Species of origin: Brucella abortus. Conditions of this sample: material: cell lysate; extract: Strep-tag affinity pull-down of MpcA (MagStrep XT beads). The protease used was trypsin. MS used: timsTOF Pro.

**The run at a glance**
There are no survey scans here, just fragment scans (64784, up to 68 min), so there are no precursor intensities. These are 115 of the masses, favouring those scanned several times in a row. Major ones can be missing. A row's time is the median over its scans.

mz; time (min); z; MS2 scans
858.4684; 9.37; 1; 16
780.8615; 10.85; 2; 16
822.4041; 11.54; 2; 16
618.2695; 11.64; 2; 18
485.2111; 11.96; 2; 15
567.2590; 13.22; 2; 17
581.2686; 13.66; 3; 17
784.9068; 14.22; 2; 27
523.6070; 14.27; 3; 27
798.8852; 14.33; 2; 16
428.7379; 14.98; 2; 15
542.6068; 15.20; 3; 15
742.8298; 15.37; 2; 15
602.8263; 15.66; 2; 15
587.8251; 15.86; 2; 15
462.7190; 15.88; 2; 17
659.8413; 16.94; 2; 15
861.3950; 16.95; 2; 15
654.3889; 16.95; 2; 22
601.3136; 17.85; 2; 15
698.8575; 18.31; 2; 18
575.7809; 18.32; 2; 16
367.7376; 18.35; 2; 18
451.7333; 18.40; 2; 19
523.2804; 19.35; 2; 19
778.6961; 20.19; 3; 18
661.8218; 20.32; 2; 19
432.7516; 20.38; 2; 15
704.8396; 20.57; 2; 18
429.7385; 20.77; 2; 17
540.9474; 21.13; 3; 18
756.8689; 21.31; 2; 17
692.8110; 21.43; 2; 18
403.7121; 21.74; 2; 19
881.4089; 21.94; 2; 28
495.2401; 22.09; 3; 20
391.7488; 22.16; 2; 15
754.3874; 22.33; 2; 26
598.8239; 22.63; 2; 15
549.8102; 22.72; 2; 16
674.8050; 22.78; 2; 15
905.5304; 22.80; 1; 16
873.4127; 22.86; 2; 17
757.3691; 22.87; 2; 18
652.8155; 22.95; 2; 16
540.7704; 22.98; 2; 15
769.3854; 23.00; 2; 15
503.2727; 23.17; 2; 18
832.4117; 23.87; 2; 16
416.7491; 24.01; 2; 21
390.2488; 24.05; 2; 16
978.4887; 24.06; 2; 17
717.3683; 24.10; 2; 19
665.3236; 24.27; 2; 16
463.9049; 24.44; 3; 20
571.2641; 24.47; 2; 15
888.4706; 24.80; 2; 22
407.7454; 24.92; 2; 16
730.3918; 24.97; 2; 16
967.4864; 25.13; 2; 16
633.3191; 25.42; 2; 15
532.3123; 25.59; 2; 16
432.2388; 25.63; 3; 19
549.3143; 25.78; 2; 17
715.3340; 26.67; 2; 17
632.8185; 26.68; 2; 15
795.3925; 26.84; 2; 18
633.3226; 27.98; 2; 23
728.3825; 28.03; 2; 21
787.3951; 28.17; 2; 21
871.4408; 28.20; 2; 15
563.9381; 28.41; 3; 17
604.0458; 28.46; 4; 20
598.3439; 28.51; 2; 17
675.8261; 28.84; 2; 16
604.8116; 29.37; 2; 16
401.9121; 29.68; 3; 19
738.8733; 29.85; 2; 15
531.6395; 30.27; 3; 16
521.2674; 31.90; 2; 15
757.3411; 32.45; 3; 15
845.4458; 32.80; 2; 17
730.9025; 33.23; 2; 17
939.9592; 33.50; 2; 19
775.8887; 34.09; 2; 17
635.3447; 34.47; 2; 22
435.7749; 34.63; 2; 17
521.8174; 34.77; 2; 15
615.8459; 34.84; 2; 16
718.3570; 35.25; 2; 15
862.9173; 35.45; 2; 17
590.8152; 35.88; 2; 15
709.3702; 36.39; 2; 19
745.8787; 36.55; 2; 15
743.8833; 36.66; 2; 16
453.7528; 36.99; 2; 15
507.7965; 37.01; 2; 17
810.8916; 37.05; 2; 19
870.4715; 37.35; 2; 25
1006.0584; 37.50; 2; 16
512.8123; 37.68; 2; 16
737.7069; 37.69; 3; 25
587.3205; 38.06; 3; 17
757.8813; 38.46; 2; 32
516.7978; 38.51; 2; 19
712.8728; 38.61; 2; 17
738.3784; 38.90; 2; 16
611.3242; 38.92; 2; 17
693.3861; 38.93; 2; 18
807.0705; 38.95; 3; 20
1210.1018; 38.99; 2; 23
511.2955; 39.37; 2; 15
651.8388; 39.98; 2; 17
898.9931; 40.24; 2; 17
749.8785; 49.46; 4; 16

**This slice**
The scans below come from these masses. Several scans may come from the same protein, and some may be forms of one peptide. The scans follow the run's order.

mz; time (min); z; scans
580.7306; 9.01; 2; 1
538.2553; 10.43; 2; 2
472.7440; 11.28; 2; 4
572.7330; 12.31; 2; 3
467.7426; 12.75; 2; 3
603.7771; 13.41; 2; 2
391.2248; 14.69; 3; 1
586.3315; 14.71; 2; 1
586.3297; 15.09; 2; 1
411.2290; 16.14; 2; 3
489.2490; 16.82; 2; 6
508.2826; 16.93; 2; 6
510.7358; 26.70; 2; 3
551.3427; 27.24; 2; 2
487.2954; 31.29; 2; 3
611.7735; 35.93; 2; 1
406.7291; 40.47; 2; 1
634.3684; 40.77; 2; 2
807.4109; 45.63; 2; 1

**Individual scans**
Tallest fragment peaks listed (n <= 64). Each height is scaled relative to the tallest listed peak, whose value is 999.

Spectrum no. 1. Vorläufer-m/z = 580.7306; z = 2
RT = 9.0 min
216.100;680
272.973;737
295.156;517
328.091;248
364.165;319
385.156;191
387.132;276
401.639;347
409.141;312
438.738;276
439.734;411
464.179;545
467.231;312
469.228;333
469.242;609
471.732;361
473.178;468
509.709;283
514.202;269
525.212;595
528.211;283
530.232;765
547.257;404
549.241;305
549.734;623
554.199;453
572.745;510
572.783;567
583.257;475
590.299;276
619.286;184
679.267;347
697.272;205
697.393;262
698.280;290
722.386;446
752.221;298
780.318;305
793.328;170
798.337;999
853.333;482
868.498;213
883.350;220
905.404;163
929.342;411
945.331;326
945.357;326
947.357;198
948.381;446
Ions assigned: {"y(3)": 467.231, "y(5)": 697.272, "y(6)": 798.337, "y(7)": 945.357, "y(7)++": 473.178, "b(2)": 216.100, "b(4)": 464.179, "y(5)-H2O": 679.267, "y(6)-H2O": 780.318, "y(8)-H2O++": 528.211}
Ranked matches:
- SQM[+15.9949]TDDEYR: almost certain, 99%
From: Glucose-6-phosphate 1-dehydrogenase (zwf, Q578Q7)

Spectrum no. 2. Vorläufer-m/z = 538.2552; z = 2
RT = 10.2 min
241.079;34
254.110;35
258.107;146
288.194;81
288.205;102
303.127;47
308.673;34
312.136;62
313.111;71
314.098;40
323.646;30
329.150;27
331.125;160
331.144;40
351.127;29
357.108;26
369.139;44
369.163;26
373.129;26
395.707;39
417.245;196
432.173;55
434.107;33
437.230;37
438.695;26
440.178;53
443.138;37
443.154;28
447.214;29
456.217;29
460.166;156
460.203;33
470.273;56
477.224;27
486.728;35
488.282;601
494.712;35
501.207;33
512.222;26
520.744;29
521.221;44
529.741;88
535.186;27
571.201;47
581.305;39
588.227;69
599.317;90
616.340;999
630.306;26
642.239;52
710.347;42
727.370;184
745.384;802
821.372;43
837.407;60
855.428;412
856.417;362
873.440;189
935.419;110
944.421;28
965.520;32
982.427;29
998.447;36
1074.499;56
Ions assigned: {"y(2)": 288.205, "y(3)": 417.245, "y(4)": 488.282, "y(5)": 616.340, "y(5)++": 308.673, "y(6)": 745.384, "y(7)": 873.440, "y(7)++": 437.230, "b(3)": 331.125, "b(4)": 460.166, "b(5)": 588.227, "y(4)-H2O": 470.273, "y(5)-NH3": 599.317, "y(6)-H2O": 727.370, "y(7)-H2O": 855.428, "y(7)-NH3": 856.417, "b(3)-H2O": 313.111, "b(3)-NH3": 314.098, "b(4)-NH3": 443.138, "b(5)-NH3": 571.201, "b(6)-NH3": 642.239, "a(3)": 303.127, "a(4)": 432.173, "prec-NH3++": 529.741, "internal QE": 258.107}
Ranked matches:
- SDQEQAEIR: almost certain, 99%
From: DUF465 domain-containing protein (BruAb1_1728, Q57BD8)

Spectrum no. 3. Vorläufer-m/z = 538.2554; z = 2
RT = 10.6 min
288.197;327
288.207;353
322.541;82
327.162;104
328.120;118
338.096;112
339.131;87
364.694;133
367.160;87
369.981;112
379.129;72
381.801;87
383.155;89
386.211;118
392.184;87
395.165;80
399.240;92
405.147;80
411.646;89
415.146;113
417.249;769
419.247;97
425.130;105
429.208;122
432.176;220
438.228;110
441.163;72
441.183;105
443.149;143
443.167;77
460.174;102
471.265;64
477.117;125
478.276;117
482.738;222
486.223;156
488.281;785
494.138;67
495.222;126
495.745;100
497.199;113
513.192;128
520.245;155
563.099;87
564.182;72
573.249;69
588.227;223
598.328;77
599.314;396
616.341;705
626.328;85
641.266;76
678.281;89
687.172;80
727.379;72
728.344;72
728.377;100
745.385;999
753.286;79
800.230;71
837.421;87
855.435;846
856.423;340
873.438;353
The same precursor as scan 2 and at about the same time. Shared peaks include that scan's b(4), b(5), y(2), y(3), y(4), y(5), y(6) and y(7).
Ions assigned: {"y(2)": 288.207, "y(3)": 417.249, "y(4)": 488.281, "y(5)": 616.341, "y(6)": 745.385, "y(7)": 873.438, "b(4)": 460.174, "b(5)": 588.227, "y(3)-H2O": 399.240, "y(4)-NH3": 471.265, "y(5)-H2O": 598.328, "y(5)-NH3": 599.314, "y(6)-H2O": 727.379, "y(6)-NH3": 728.344, "y(7)-H2O": 855.435, "y(7)-NH3": 856.423, "y(8)-NH3++": 486.223, "b(4)-NH3": 443.149, "a(4)": 432.176}
Ranked matches:
- SDQEQAEIR: almost certain, 99%
From: DUF465 domain-containing protein (BruAb1_1728, Q57BD8)

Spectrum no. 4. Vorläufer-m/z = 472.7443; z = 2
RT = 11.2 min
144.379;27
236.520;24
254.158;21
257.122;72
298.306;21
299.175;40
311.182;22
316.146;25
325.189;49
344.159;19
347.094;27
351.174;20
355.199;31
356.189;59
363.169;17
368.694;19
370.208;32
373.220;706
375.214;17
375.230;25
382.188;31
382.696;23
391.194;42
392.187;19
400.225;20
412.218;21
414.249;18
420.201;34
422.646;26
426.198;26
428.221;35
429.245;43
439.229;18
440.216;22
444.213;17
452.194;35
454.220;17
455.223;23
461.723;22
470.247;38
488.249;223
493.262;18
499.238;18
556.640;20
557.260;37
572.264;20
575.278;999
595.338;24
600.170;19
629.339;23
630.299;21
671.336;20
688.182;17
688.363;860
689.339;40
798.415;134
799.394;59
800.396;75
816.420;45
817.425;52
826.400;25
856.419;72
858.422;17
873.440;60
Ions assigned: {"y(3)": 373.220, "y(4)": 488.249, "y(5)": 575.278, "y(6)": 688.363, "y(7)": 816.420, "y(8)": 873.440, "b(3)": 257.122, "b(4)": 370.208, "b(6)": 572.264, "y(3)-NH3": 356.189, "y(5)-H2O": 557.260, "y(6)-NH3": 671.336, "y(7)-H2O": 798.415, "y(7)-NH3": 799.394, "y(8)-NH3": 856.419, "y(8)-H2O++": 428.221, "b(5)-H2O": 439.229, "b(5)-NH3": 440.216}
Ranked matches:
- AGQLSDPTR: almost certain, 99%
From: Glucose-6-phosphate 1-dehydrogenase (zwf, Q578Q7)

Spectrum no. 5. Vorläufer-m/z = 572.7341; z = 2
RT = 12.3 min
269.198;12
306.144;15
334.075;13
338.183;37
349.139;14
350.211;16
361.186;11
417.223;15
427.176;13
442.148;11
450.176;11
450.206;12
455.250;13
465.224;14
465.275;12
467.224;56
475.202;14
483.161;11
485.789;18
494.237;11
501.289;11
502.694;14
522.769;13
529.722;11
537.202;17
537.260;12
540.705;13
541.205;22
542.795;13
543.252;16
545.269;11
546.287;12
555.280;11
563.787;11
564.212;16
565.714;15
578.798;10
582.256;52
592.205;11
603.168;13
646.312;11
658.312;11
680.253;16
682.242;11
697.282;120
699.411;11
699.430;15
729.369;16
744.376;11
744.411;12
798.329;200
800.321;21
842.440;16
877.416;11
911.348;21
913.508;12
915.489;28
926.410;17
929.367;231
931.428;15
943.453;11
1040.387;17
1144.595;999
Against scan 1, this peptide measures about 15.99 Da lighter. The peaks in common include that scan's y(3), y(5) and y(6). Moved by the same mass: scan 1's y(7) to 929.367.
Ions assigned: {"y(2)": 338.183, "y(3)": 467.224, "y(4)": 582.256, "y(5)": 697.282, "y(5)++": 349.139, "y(6)": 798.329, "y(7)": 929.367, "y(3)-NH3": 450.206, "y(5)-NH3": 680.253, "y(7)-H2O": 911.348, "y(8)-NH3": 1040.387, "prec-NH3++": 564.212}
Ranked matches:
- SQMTDDEYR: almost certain, 99%
From: Glucose-6-phosphate 1-dehydrogenase (zwf, Q578Q7)

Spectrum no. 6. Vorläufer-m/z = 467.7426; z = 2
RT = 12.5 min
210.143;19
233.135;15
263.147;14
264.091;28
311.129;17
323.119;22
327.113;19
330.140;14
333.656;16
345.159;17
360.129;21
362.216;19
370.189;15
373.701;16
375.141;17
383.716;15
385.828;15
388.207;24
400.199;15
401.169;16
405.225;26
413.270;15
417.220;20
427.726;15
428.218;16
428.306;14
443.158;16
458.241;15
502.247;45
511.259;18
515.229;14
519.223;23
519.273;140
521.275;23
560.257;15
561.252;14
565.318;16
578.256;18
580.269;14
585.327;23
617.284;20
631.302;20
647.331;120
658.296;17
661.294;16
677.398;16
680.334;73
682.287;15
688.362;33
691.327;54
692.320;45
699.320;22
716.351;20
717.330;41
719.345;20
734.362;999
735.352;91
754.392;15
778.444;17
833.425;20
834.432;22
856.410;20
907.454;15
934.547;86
Ions assigned: {"y(3)": 405.225, "y(4)": 519.273, "y(5)": 647.331, "y(6)": 734.362, "y(7)": 833.425, "y(7)++": 417.220, "b(6)": 661.294, "y(3)-NH3": 388.207, "y(4)-NH3": 502.247, "y(6)-H2O": 716.351, "y(6)-NH3": 717.330, "internal SQN": 330.140, "internal NMV": 345.159}
Ranked matches:
- TVSQNMVR: almost certain, 99%
From: Hypothetical FtsK, cell division protein (BruAb2_0694, Q577T3)

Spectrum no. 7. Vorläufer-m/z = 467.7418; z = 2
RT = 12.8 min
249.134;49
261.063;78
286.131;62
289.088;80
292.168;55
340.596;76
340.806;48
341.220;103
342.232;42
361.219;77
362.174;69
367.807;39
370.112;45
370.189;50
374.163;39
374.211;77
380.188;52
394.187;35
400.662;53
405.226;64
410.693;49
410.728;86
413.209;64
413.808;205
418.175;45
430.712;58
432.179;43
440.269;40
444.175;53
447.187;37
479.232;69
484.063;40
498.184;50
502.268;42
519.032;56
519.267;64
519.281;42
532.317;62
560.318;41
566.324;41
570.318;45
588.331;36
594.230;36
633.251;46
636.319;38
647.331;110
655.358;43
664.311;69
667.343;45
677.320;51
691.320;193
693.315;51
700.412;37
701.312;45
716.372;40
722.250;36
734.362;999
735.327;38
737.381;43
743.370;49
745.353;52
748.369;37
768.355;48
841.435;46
The same precursor as scan 6 and at about the same time. The peaks in common include scan 6's y(3), y(4), y(5) and y(6).
Ions assigned: {"y(3)": 405.226, "y(4)": 519.267, "y(5)": 647.331, "y(6)": 734.362}
Ranked matches:
- TVSQNMVR: almost certain, 99%
From: Hypothetical FtsK, cell division protein (BruAb2_0694, Q577T3)

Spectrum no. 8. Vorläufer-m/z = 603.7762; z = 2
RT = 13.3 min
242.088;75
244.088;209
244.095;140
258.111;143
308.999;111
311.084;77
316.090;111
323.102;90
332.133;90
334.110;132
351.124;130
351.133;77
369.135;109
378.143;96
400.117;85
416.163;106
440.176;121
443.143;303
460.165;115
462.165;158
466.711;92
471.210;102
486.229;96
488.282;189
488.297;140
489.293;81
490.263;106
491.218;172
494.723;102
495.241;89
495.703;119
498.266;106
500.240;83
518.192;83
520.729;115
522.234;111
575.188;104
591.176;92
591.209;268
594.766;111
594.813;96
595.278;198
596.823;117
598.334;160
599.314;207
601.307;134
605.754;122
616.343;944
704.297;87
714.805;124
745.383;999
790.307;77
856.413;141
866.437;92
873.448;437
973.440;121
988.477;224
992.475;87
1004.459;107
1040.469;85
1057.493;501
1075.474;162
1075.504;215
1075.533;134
Against scan 3, this peptide measures about 131.04 Da heavier. The peaks in common include that scan's y(4), y(5), y(6) and y(7). Shifted by that mass: scan 3's b(4) to 591.209 (b(5) here).
Ions assigned: {"y(4)": 488.282, "y(5)": 616.343, "y(6)": 745.383, "y(7)": 873.448, "y(8)": 988.477, "y(9)": 1075.504, "b(3)": 334.110, "b(4)": 462.165, "b(5)": 591.209, "b(7)": 790.307, "y(5)-H2O": 598.334, "y(5)-NH3": 599.314, "y(7)-NH3": 856.413, "y(8)-NH3++": 486.229, "y(9)-H2O": 1057.493, "prec-H2O++": 594.766, "internal DQ": 244.095, "internal QE": 258.111, "internal SDQE": 460.165}
Ranked matches:
- MSDQEQAEIR: almost certain, 99%
From: DUF465 domain-containing protein (BruAb1_1728, Q57BD8)

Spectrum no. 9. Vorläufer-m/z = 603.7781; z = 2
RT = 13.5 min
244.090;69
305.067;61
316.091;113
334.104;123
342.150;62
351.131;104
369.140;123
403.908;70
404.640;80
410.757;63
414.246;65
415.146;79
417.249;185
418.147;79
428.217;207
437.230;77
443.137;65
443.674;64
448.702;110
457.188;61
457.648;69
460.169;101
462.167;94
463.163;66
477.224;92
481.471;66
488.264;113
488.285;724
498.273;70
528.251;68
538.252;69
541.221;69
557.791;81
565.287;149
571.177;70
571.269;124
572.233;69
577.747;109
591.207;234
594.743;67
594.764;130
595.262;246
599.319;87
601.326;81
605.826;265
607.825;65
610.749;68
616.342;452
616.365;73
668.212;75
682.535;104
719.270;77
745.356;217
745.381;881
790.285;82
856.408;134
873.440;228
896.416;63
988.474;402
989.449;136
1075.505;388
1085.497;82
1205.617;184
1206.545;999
Same precursor as scan 8 and at about the same time. Shared peaks include scan 8's b(4), b(5), y(4), y(5), y(6), y(7), y(8) and y(9).
Ions assigned: {"y(3)": 417.249, "y(4)": 488.285, "y(5)": 616.342, "y(6)": 745.381, "y(7)": 873.440, "y(7)++": 437.230, "y(8)": 988.474, "y(9)": 1075.505, "y(9)++": 538.252, "b(3)": 334.104, "b(4)": 462.167, "b(5)": 591.207, "b(6)": 719.270, "y(5)-NH3": 599.319, "y(7)-NH3": 856.408, "y(7)-H2O++": 428.217, "b(3)-H2O": 316.091, "prec-H2O++": 594.764, "prec-NH3++": 595.262, "prec": 1206.545, "internal SDQE": 460.169}
Ranked matches:
- MSDQEQAEIR: almost certain, 99%
From: DUF465 domain-containing protein (BruAb1_1728, Q57BD8)

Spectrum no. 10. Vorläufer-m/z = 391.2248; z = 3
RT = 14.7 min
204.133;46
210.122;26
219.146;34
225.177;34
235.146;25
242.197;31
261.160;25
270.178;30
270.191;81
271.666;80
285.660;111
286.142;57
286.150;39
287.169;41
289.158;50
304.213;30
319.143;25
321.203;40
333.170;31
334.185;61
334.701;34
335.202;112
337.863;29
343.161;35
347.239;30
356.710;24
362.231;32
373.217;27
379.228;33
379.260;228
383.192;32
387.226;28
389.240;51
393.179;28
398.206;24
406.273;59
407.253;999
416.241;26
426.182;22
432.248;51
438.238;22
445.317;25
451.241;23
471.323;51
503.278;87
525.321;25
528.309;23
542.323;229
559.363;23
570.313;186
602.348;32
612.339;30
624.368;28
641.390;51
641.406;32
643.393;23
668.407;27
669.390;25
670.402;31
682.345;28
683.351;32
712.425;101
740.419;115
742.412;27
Ions assigned: {"y(4)": 432.248, "y(5)": 503.278, "y(6)": 602.348, "b(2)": 270.191, "b(3)": 407.253, "b(3)++": 204.133, "b(4)": 570.313, "b(4)++": 285.660, "b(5)": 669.390, "b(5)++": 335.202, "b(6)": 740.419, "b(3)-H2O": 389.240, "a(2)": 242.197, "a(3)": 379.260, "a(4)": 542.323, "a(5)": 641.390, "a(6)": 712.425, "internal AVD": 286.142}
Ranked matches:
- RLHYVAVDAK: almost certain, 99%
From: Glucose-6-phosphate 1-dehydrogenase (zwf, Q578Q7)

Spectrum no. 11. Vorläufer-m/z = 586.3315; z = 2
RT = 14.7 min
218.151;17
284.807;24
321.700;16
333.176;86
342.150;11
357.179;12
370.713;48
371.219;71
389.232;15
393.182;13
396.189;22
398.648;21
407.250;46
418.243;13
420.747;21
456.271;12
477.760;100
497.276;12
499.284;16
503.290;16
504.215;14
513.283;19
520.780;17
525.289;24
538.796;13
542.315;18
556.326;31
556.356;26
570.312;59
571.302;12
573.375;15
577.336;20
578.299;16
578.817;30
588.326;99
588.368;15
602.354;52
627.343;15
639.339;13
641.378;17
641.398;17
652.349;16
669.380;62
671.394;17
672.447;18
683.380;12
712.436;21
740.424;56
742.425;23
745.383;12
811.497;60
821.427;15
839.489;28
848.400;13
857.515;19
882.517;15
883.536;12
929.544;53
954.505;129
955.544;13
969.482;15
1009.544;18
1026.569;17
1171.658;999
Same neutral mass as scan 10, in a different charge state and at about the same time. Recurring here: that scan's b(3), b(4), b(5), b(6), y(5) and y(6).
Ions assigned: {"y(2)": 218.151, "y(3)": 333.176, "y(5)": 503.290, "y(6)": 602.354, "b(3)": 407.250, "b(4)": 570.312, "b(5)": 669.380, "b(6)": 740.424, "b(6)++": 370.713, "b(7)": 839.489, "b(8)": 954.505, "b(8)++": 477.760, "b(9)++": 513.283, "y(9)-H2O++": 499.284, "b(5)-NH3": 652.349, "a(4)": 542.315, "a(7)": 811.497, "prec-H2O++": 577.336, "prec": 1171.658}
Ranked matches:
- RLHYVAVDAK: almost certain, 99%
From: Glucose-6-phosphate 1-dehydrogenase (zwf, Q578Q7)

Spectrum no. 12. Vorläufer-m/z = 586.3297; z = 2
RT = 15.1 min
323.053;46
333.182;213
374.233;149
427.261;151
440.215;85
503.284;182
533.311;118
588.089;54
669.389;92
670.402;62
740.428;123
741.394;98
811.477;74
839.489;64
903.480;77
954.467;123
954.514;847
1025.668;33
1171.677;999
The same precursor as scan 11 and at about the same time. The peaks in common include scan 11's b(5), b(6), b(7), b(8), y(3) and y(5).
Ions assigned: {"y(3)": 333.182, "y(5)": 503.284, "b(5)": 669.389, "b(6)": 740.428, "b(7)": 839.489, "b(8)": 954.514}
Ranked matches:
- RLHYVAVDAK: highly likely, 90%
From: Glucose-6-phosphate 1-dehydrogenase (zwf, Q578Q7)

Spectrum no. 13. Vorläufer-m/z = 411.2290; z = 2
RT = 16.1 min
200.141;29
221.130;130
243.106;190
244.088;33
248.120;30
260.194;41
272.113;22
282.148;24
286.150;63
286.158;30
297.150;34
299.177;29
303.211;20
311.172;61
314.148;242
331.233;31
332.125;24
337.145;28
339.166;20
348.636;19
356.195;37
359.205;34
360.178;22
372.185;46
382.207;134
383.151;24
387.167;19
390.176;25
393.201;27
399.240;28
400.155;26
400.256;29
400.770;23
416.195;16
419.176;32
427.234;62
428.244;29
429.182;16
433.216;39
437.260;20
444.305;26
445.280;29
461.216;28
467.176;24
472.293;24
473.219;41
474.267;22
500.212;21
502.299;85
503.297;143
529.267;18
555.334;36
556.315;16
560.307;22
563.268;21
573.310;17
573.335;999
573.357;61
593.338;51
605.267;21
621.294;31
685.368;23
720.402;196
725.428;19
Ions assigned: {"y(2)": 260.194, "y(3)": 331.233, "y(4)": 445.280, "y(5)": 502.299, "y(6)": 573.335, "y(7)": 720.402, "y(4)-NH3": 428.244, "y(6)-NH3": 556.315, "b(5)-H2O": 473.219, "a(2)": 221.130, "internal AGN": 243.106, "internal AGNA": 314.148, "internal GNAI": 356.195, "internal FAGN": 390.176}
Ranked matches:
- TFAGNAIK: almost certain, 99%
From: Glucose-6-phosphate 1-dehydrogenase (zwf, Q578Q7)

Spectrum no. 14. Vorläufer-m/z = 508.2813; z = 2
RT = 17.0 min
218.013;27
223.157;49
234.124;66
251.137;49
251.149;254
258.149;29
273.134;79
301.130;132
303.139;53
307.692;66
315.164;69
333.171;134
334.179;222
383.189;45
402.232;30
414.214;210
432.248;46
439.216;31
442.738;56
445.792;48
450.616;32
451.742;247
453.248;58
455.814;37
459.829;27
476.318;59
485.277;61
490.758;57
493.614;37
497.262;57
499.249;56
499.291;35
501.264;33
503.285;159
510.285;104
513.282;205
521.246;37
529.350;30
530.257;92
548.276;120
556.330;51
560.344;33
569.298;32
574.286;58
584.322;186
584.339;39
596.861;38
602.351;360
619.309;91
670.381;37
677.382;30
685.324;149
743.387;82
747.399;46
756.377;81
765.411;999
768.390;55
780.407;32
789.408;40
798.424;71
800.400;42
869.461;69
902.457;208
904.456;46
Against scan 12, this peptide measures about 156.10 Da lighter. Shared peaks include that scan's y(5). Shifted by that mass: scan 12's b(5) to 513.282 (b(4) here), b(6) to 584.322 (b(5) here), b(8) to 798.424 (b(7) here).
Ions assigned: {"y(3)": 333.171, "y(4)": 432.248, "y(5)": 503.285, "y(6)": 602.351, "y(7)": 765.411, "y(8)": 902.457, "y(8)++": 451.742, "b(2)": 251.149, "b(3)": 414.214, "b(4)": 513.282, "b(5)": 584.322, "b(7)": 798.424, "b(8)": 869.461, "y(3)-H2O": 315.164, "y(5)-H2O": 485.277, "y(6)-H2O": 584.339, "y(7)-H2O": 747.399, "y(8)-H2O++": 442.738, "b(7)-H2O": 780.407, "a(2)": 223.157, "internal HY-CO": 273.134, "internal HY": 301.130}
Ranked matches:
- LHYVAVDAK: almost certain, 99%
From: Glucose-6-phosphate 1-dehydrogenase (zwf, Q578Q7)

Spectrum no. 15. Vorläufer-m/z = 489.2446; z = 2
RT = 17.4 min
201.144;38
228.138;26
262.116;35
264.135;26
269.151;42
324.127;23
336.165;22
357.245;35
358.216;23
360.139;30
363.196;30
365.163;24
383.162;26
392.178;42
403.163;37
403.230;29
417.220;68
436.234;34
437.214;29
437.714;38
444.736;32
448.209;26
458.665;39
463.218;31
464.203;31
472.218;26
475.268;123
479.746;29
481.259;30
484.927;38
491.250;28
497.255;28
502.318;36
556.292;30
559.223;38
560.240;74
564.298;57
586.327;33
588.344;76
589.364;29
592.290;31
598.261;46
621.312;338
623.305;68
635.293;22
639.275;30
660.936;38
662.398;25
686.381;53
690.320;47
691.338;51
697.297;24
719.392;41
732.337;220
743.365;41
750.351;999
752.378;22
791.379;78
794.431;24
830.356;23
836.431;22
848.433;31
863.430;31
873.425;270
Ions assigned: {"y(3)": 417.220, "y(4)": 564.298, "y(5)": 621.312, "y(6)": 750.351, "y(7)": 863.430, "b(2)": 228.138, "y(6)-H2O": 732.337}
Ranked matches:
- NIEGFNQR: almost certain, 99%
From: Hypothetical FtsK, cell division protein (BruAb2_0694, Q577T3)

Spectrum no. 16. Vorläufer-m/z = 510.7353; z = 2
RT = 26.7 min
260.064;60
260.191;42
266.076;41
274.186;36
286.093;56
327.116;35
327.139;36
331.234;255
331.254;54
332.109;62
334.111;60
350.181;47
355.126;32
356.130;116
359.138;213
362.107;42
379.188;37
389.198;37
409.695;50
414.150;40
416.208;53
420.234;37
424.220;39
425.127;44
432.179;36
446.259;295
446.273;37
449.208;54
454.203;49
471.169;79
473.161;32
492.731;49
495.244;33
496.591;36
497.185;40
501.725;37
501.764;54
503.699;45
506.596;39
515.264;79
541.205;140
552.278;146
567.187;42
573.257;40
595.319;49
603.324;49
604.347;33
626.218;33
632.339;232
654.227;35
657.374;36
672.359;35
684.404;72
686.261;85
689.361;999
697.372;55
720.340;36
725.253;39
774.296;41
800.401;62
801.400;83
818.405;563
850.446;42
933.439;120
Ions assigned: {"y(3)": 331.234, "y(4)": 446.259, "y(5)": 632.339, "y(6)": 689.361, "y(7)": 818.405, "y(8)": 933.439, "b(3)": 332.109, "y(7)-H2O": 800.401, "prec-H2O++": 501.725, "internal GWD": 359.138}
Ranked matches:
- SDEGWDALK: almost certain, 99%
From: Glucose-6-phosphate 1-dehydrogenase (zwf, Q578Q7)

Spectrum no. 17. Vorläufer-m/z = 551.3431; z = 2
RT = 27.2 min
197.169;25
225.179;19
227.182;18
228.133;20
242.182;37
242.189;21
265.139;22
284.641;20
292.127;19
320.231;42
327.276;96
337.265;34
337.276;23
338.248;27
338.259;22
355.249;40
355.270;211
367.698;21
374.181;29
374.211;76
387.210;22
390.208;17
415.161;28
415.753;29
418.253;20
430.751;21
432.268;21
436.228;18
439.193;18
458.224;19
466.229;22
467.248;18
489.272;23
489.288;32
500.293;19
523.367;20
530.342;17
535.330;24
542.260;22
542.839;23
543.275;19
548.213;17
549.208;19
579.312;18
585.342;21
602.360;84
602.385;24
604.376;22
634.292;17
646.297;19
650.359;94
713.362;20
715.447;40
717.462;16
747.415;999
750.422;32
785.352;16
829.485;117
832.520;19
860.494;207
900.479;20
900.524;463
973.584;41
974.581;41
Ions assigned: {"y(5)": 650.359, "y(6)": 747.415, "y(6)++": 374.211, "y(7)": 860.494, "y(7)++": 430.751, "y(8)": 973.584, "b(2)": 242.189, "b(3)": 355.270, "b(5)": 523.367, "b(3)-H2O": 337.265, "b(3)-NH3": 338.248, "a(3)": 327.276, "prec-NH3++": 542.839, "internal YQ": 292.127, "y(8) iso1": 974.581}
Ranked matches:
- KLIPALYQR: almost certain, 99%
From: Glucose-6-phosphate 1-dehydrogenase (zwf, Q578Q7)
Apparently also in the isolation window: TVAGGLLVQSR (2+), giving y(3) 390.208, y(5) 602.360, y(6) 715.447, y(8) 829.485, y(9) 900.524

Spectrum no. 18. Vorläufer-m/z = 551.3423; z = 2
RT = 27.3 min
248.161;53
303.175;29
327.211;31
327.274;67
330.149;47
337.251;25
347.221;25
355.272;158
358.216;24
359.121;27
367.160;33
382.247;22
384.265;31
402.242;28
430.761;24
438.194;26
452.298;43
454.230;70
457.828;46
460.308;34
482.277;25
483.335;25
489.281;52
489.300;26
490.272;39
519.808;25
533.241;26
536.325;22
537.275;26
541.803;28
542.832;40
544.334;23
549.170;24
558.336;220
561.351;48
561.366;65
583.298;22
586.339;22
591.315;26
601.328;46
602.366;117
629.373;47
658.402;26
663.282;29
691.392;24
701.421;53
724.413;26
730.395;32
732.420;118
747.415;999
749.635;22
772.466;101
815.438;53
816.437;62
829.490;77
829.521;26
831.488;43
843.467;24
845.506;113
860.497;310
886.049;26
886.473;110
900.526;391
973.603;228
Same precursor as scan 17 and at about the same time. Recurring here: that scan's b(3), y(6), y(7) and y(7)++.
Ions assigned: {"y(2)": 303.175, "y(6)": 747.415, "y(7)": 860.497, "y(7)++": 430.761, "b(3)": 355.272, "y(6)-NH3": 730.395, "y(7)-NH3": 843.467, "a(3)": 327.274, "prec-NH3++": 542.832}
Ranked matches:
- KLIPALYQR: more likely than not, 75%
- something else: less likely, 25%
From: Glucose-6-phosphate 1-dehydrogenase (zwf, Q578Q7), if the peptide is right
Apparently also in the isolation window: TVAGGLLVQSR (2+), giving y(4) 489.281, y(5) 602.366, y(7) 772.466, y(8) 829.490, y(9) 900.526

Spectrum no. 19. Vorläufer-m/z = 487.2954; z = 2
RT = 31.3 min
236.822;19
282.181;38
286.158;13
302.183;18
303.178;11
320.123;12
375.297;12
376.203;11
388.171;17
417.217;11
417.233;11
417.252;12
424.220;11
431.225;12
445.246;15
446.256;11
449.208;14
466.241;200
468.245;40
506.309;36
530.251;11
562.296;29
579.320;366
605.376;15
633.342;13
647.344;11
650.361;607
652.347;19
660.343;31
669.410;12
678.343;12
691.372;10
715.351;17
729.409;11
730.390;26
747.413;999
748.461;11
Ions assigned: {"y(2)": 303.178, "y(3)": 466.241, "y(4)": 579.320, "y(5)": 650.361, "y(6)": 747.413, "y(4)-NH3": 562.296, "y(6)-NH3": 730.390, "internal IPA": 282.181, "internal PALY": 445.246}
Ranked matches:
- LIPALYQR: almost certain, 99%
From: Glucose-6-phosphate 1-dehydrogenase (zwf, Q578Q7)

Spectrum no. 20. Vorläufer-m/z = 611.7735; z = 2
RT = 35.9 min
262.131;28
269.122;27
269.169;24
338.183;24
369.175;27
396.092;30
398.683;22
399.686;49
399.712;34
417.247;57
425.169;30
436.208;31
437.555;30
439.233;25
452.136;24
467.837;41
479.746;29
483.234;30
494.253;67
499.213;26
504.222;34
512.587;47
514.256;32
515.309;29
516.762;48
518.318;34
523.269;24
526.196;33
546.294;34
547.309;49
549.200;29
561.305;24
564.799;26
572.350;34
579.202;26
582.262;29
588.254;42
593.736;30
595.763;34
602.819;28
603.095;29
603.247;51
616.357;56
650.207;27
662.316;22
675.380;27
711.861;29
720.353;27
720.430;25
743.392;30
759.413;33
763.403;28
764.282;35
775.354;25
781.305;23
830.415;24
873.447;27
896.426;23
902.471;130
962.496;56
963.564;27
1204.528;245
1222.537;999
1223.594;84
Ions assigned: {"y(3)": 417.247, "y(7)": 873.447, "prec-NH3++": 603.247, "prec": 1222.537}
Ranked matches:
- M[+15.9949]SDQEQAEIR: about even, 60%
- something else: about even, 40%
From: DUF465 domain-containing protein (BruAb1_1728, Q57BD8), if the peptide is right

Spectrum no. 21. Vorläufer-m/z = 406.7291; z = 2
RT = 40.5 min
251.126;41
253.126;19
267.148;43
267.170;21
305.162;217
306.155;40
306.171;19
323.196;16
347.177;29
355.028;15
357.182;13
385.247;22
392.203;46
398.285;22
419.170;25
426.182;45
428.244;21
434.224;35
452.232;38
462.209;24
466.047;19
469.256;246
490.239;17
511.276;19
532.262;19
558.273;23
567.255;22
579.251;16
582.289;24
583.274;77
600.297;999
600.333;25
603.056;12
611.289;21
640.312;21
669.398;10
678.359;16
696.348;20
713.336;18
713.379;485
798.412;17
Ions assigned: none made
Ranked matches: unassigned

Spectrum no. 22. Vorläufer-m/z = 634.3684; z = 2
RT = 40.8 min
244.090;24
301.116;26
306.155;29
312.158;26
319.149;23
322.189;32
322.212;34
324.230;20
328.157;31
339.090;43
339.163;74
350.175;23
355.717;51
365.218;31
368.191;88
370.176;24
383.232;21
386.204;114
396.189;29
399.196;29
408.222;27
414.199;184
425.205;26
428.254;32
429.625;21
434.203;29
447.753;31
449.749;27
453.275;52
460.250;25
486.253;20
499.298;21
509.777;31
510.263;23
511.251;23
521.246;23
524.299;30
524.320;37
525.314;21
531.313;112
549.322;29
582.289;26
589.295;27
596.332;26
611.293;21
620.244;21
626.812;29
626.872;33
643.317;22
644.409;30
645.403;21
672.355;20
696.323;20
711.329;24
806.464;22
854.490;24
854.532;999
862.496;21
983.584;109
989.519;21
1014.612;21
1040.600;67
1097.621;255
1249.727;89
Ions assigned: {"y(5)": 531.313, "y(8)": 854.532, "y(9)": 983.584, "y(10)": 1040.600, "y(11)": 1097.621, "b(5)": 414.199, "b(6)": 511.251, "b(5)-H2O": 396.189, "a(5)": 386.204, "internal PII": 324.230}
Ranked matches:
- GIGGEPIIAELAK: almost certain, 99%
From: Hypothetical FtsK, cell division protein (BruAb2_0694, Q577T3)

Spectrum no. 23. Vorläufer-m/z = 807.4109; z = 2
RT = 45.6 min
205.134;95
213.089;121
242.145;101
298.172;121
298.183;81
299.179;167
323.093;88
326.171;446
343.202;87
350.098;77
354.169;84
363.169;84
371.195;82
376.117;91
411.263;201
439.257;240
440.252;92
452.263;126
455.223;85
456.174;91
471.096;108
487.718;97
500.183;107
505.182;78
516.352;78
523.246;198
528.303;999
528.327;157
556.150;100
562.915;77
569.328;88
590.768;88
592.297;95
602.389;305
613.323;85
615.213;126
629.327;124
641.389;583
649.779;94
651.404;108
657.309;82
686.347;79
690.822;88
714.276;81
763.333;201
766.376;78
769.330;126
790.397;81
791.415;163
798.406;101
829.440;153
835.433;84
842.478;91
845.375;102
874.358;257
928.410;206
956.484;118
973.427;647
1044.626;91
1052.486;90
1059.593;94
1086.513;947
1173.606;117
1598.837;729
Ions assigned: {"y(5)": 528.303, "y(6)": 641.389, "b(3)": 371.195, "b(7)": 874.358, "b(8)": 973.427, "b(9)": 1086.513, "b(3)-NH3": 354.169, "a(3)": 343.202, "prec-H2O++": 798.406, "internal IPD": 326.171, "internal MED": 376.117, "internal IPDI": 439.257}
Ranked matches:
- LQEMEDQVIPDIIA: highly likely, 90%
From: DUF465 domain-containing protein (BruAb1_1728, Q57BD8)

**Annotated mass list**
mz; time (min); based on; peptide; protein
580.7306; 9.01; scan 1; SQM[+15.9949]TDDEYR; zwf
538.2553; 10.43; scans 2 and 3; SDQEQAEIR; DUF465 domain-containing protein (Q57BD8)
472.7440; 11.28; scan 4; AGQLSDPTR; zwf
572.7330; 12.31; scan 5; SQMTDDEYR; zwf
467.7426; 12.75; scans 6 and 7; TVSQNMVR; Hypothetical FtsK, cell division protein (Q577T3)
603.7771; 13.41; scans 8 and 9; MSDQEQAEIR; DUF465 domain-containing protein (Q57BD8)
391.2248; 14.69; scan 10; RLHYVAVDAK; zwf
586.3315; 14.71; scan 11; RLHYVAVDAK; zwf
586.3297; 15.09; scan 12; RLHYVAVDAK; zwf
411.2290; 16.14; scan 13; TFAGNAIK; zwf
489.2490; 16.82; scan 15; NIEGFNQR; Hypothetical FtsK, cell division protein (Q577T3)
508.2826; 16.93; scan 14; LHYVAVDAK; zwf
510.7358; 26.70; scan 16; SDEGWDALK; zwf
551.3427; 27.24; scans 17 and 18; KLIPALYQR; zwf
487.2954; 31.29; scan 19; LIPALYQR; zwf
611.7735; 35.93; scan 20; M[+15.9949]SDQEQAEIR (uncertain); DUF465 domain-containing protein (Q57BD8), if the peptide is right
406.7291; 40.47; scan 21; unknown; -
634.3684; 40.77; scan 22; GIGGEPIIAELAK; Hypothetical FtsK, cell division protein (Q577T3)
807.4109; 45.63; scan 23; LQEMEDQVIPDIIA; DUF465 domain-containing protein (Q57BD8)

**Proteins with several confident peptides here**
- Scans 1, 4, 5, 10, 11, 12, 13, 14, 16, 17 and 19: 8 peptides of Glucose-6-phosphate 1-dehydrogenase (zwf, Q578Q7). These scans cover residues 26-34, 37-45, 52-68 and 87-105 of its 491 residues. Scan 18 may belong here too.
- Scans 2, 3, 8, 9 and 23: 3 peptides of DUF465 domain-containing protein (BruAb1_1728, Q57BD8). These scans cover residues 1-10 and 54-67 of its 67 residues. Scan 20 may belong here too.
- Scans 6, 7, 15 and 22: 3 peptides of Hypothetical FtsK, cell division protein (BruAb2_0694, Q577T3). These scans cover residues 104-111, 450-462 and 553-560 of its 819 residues.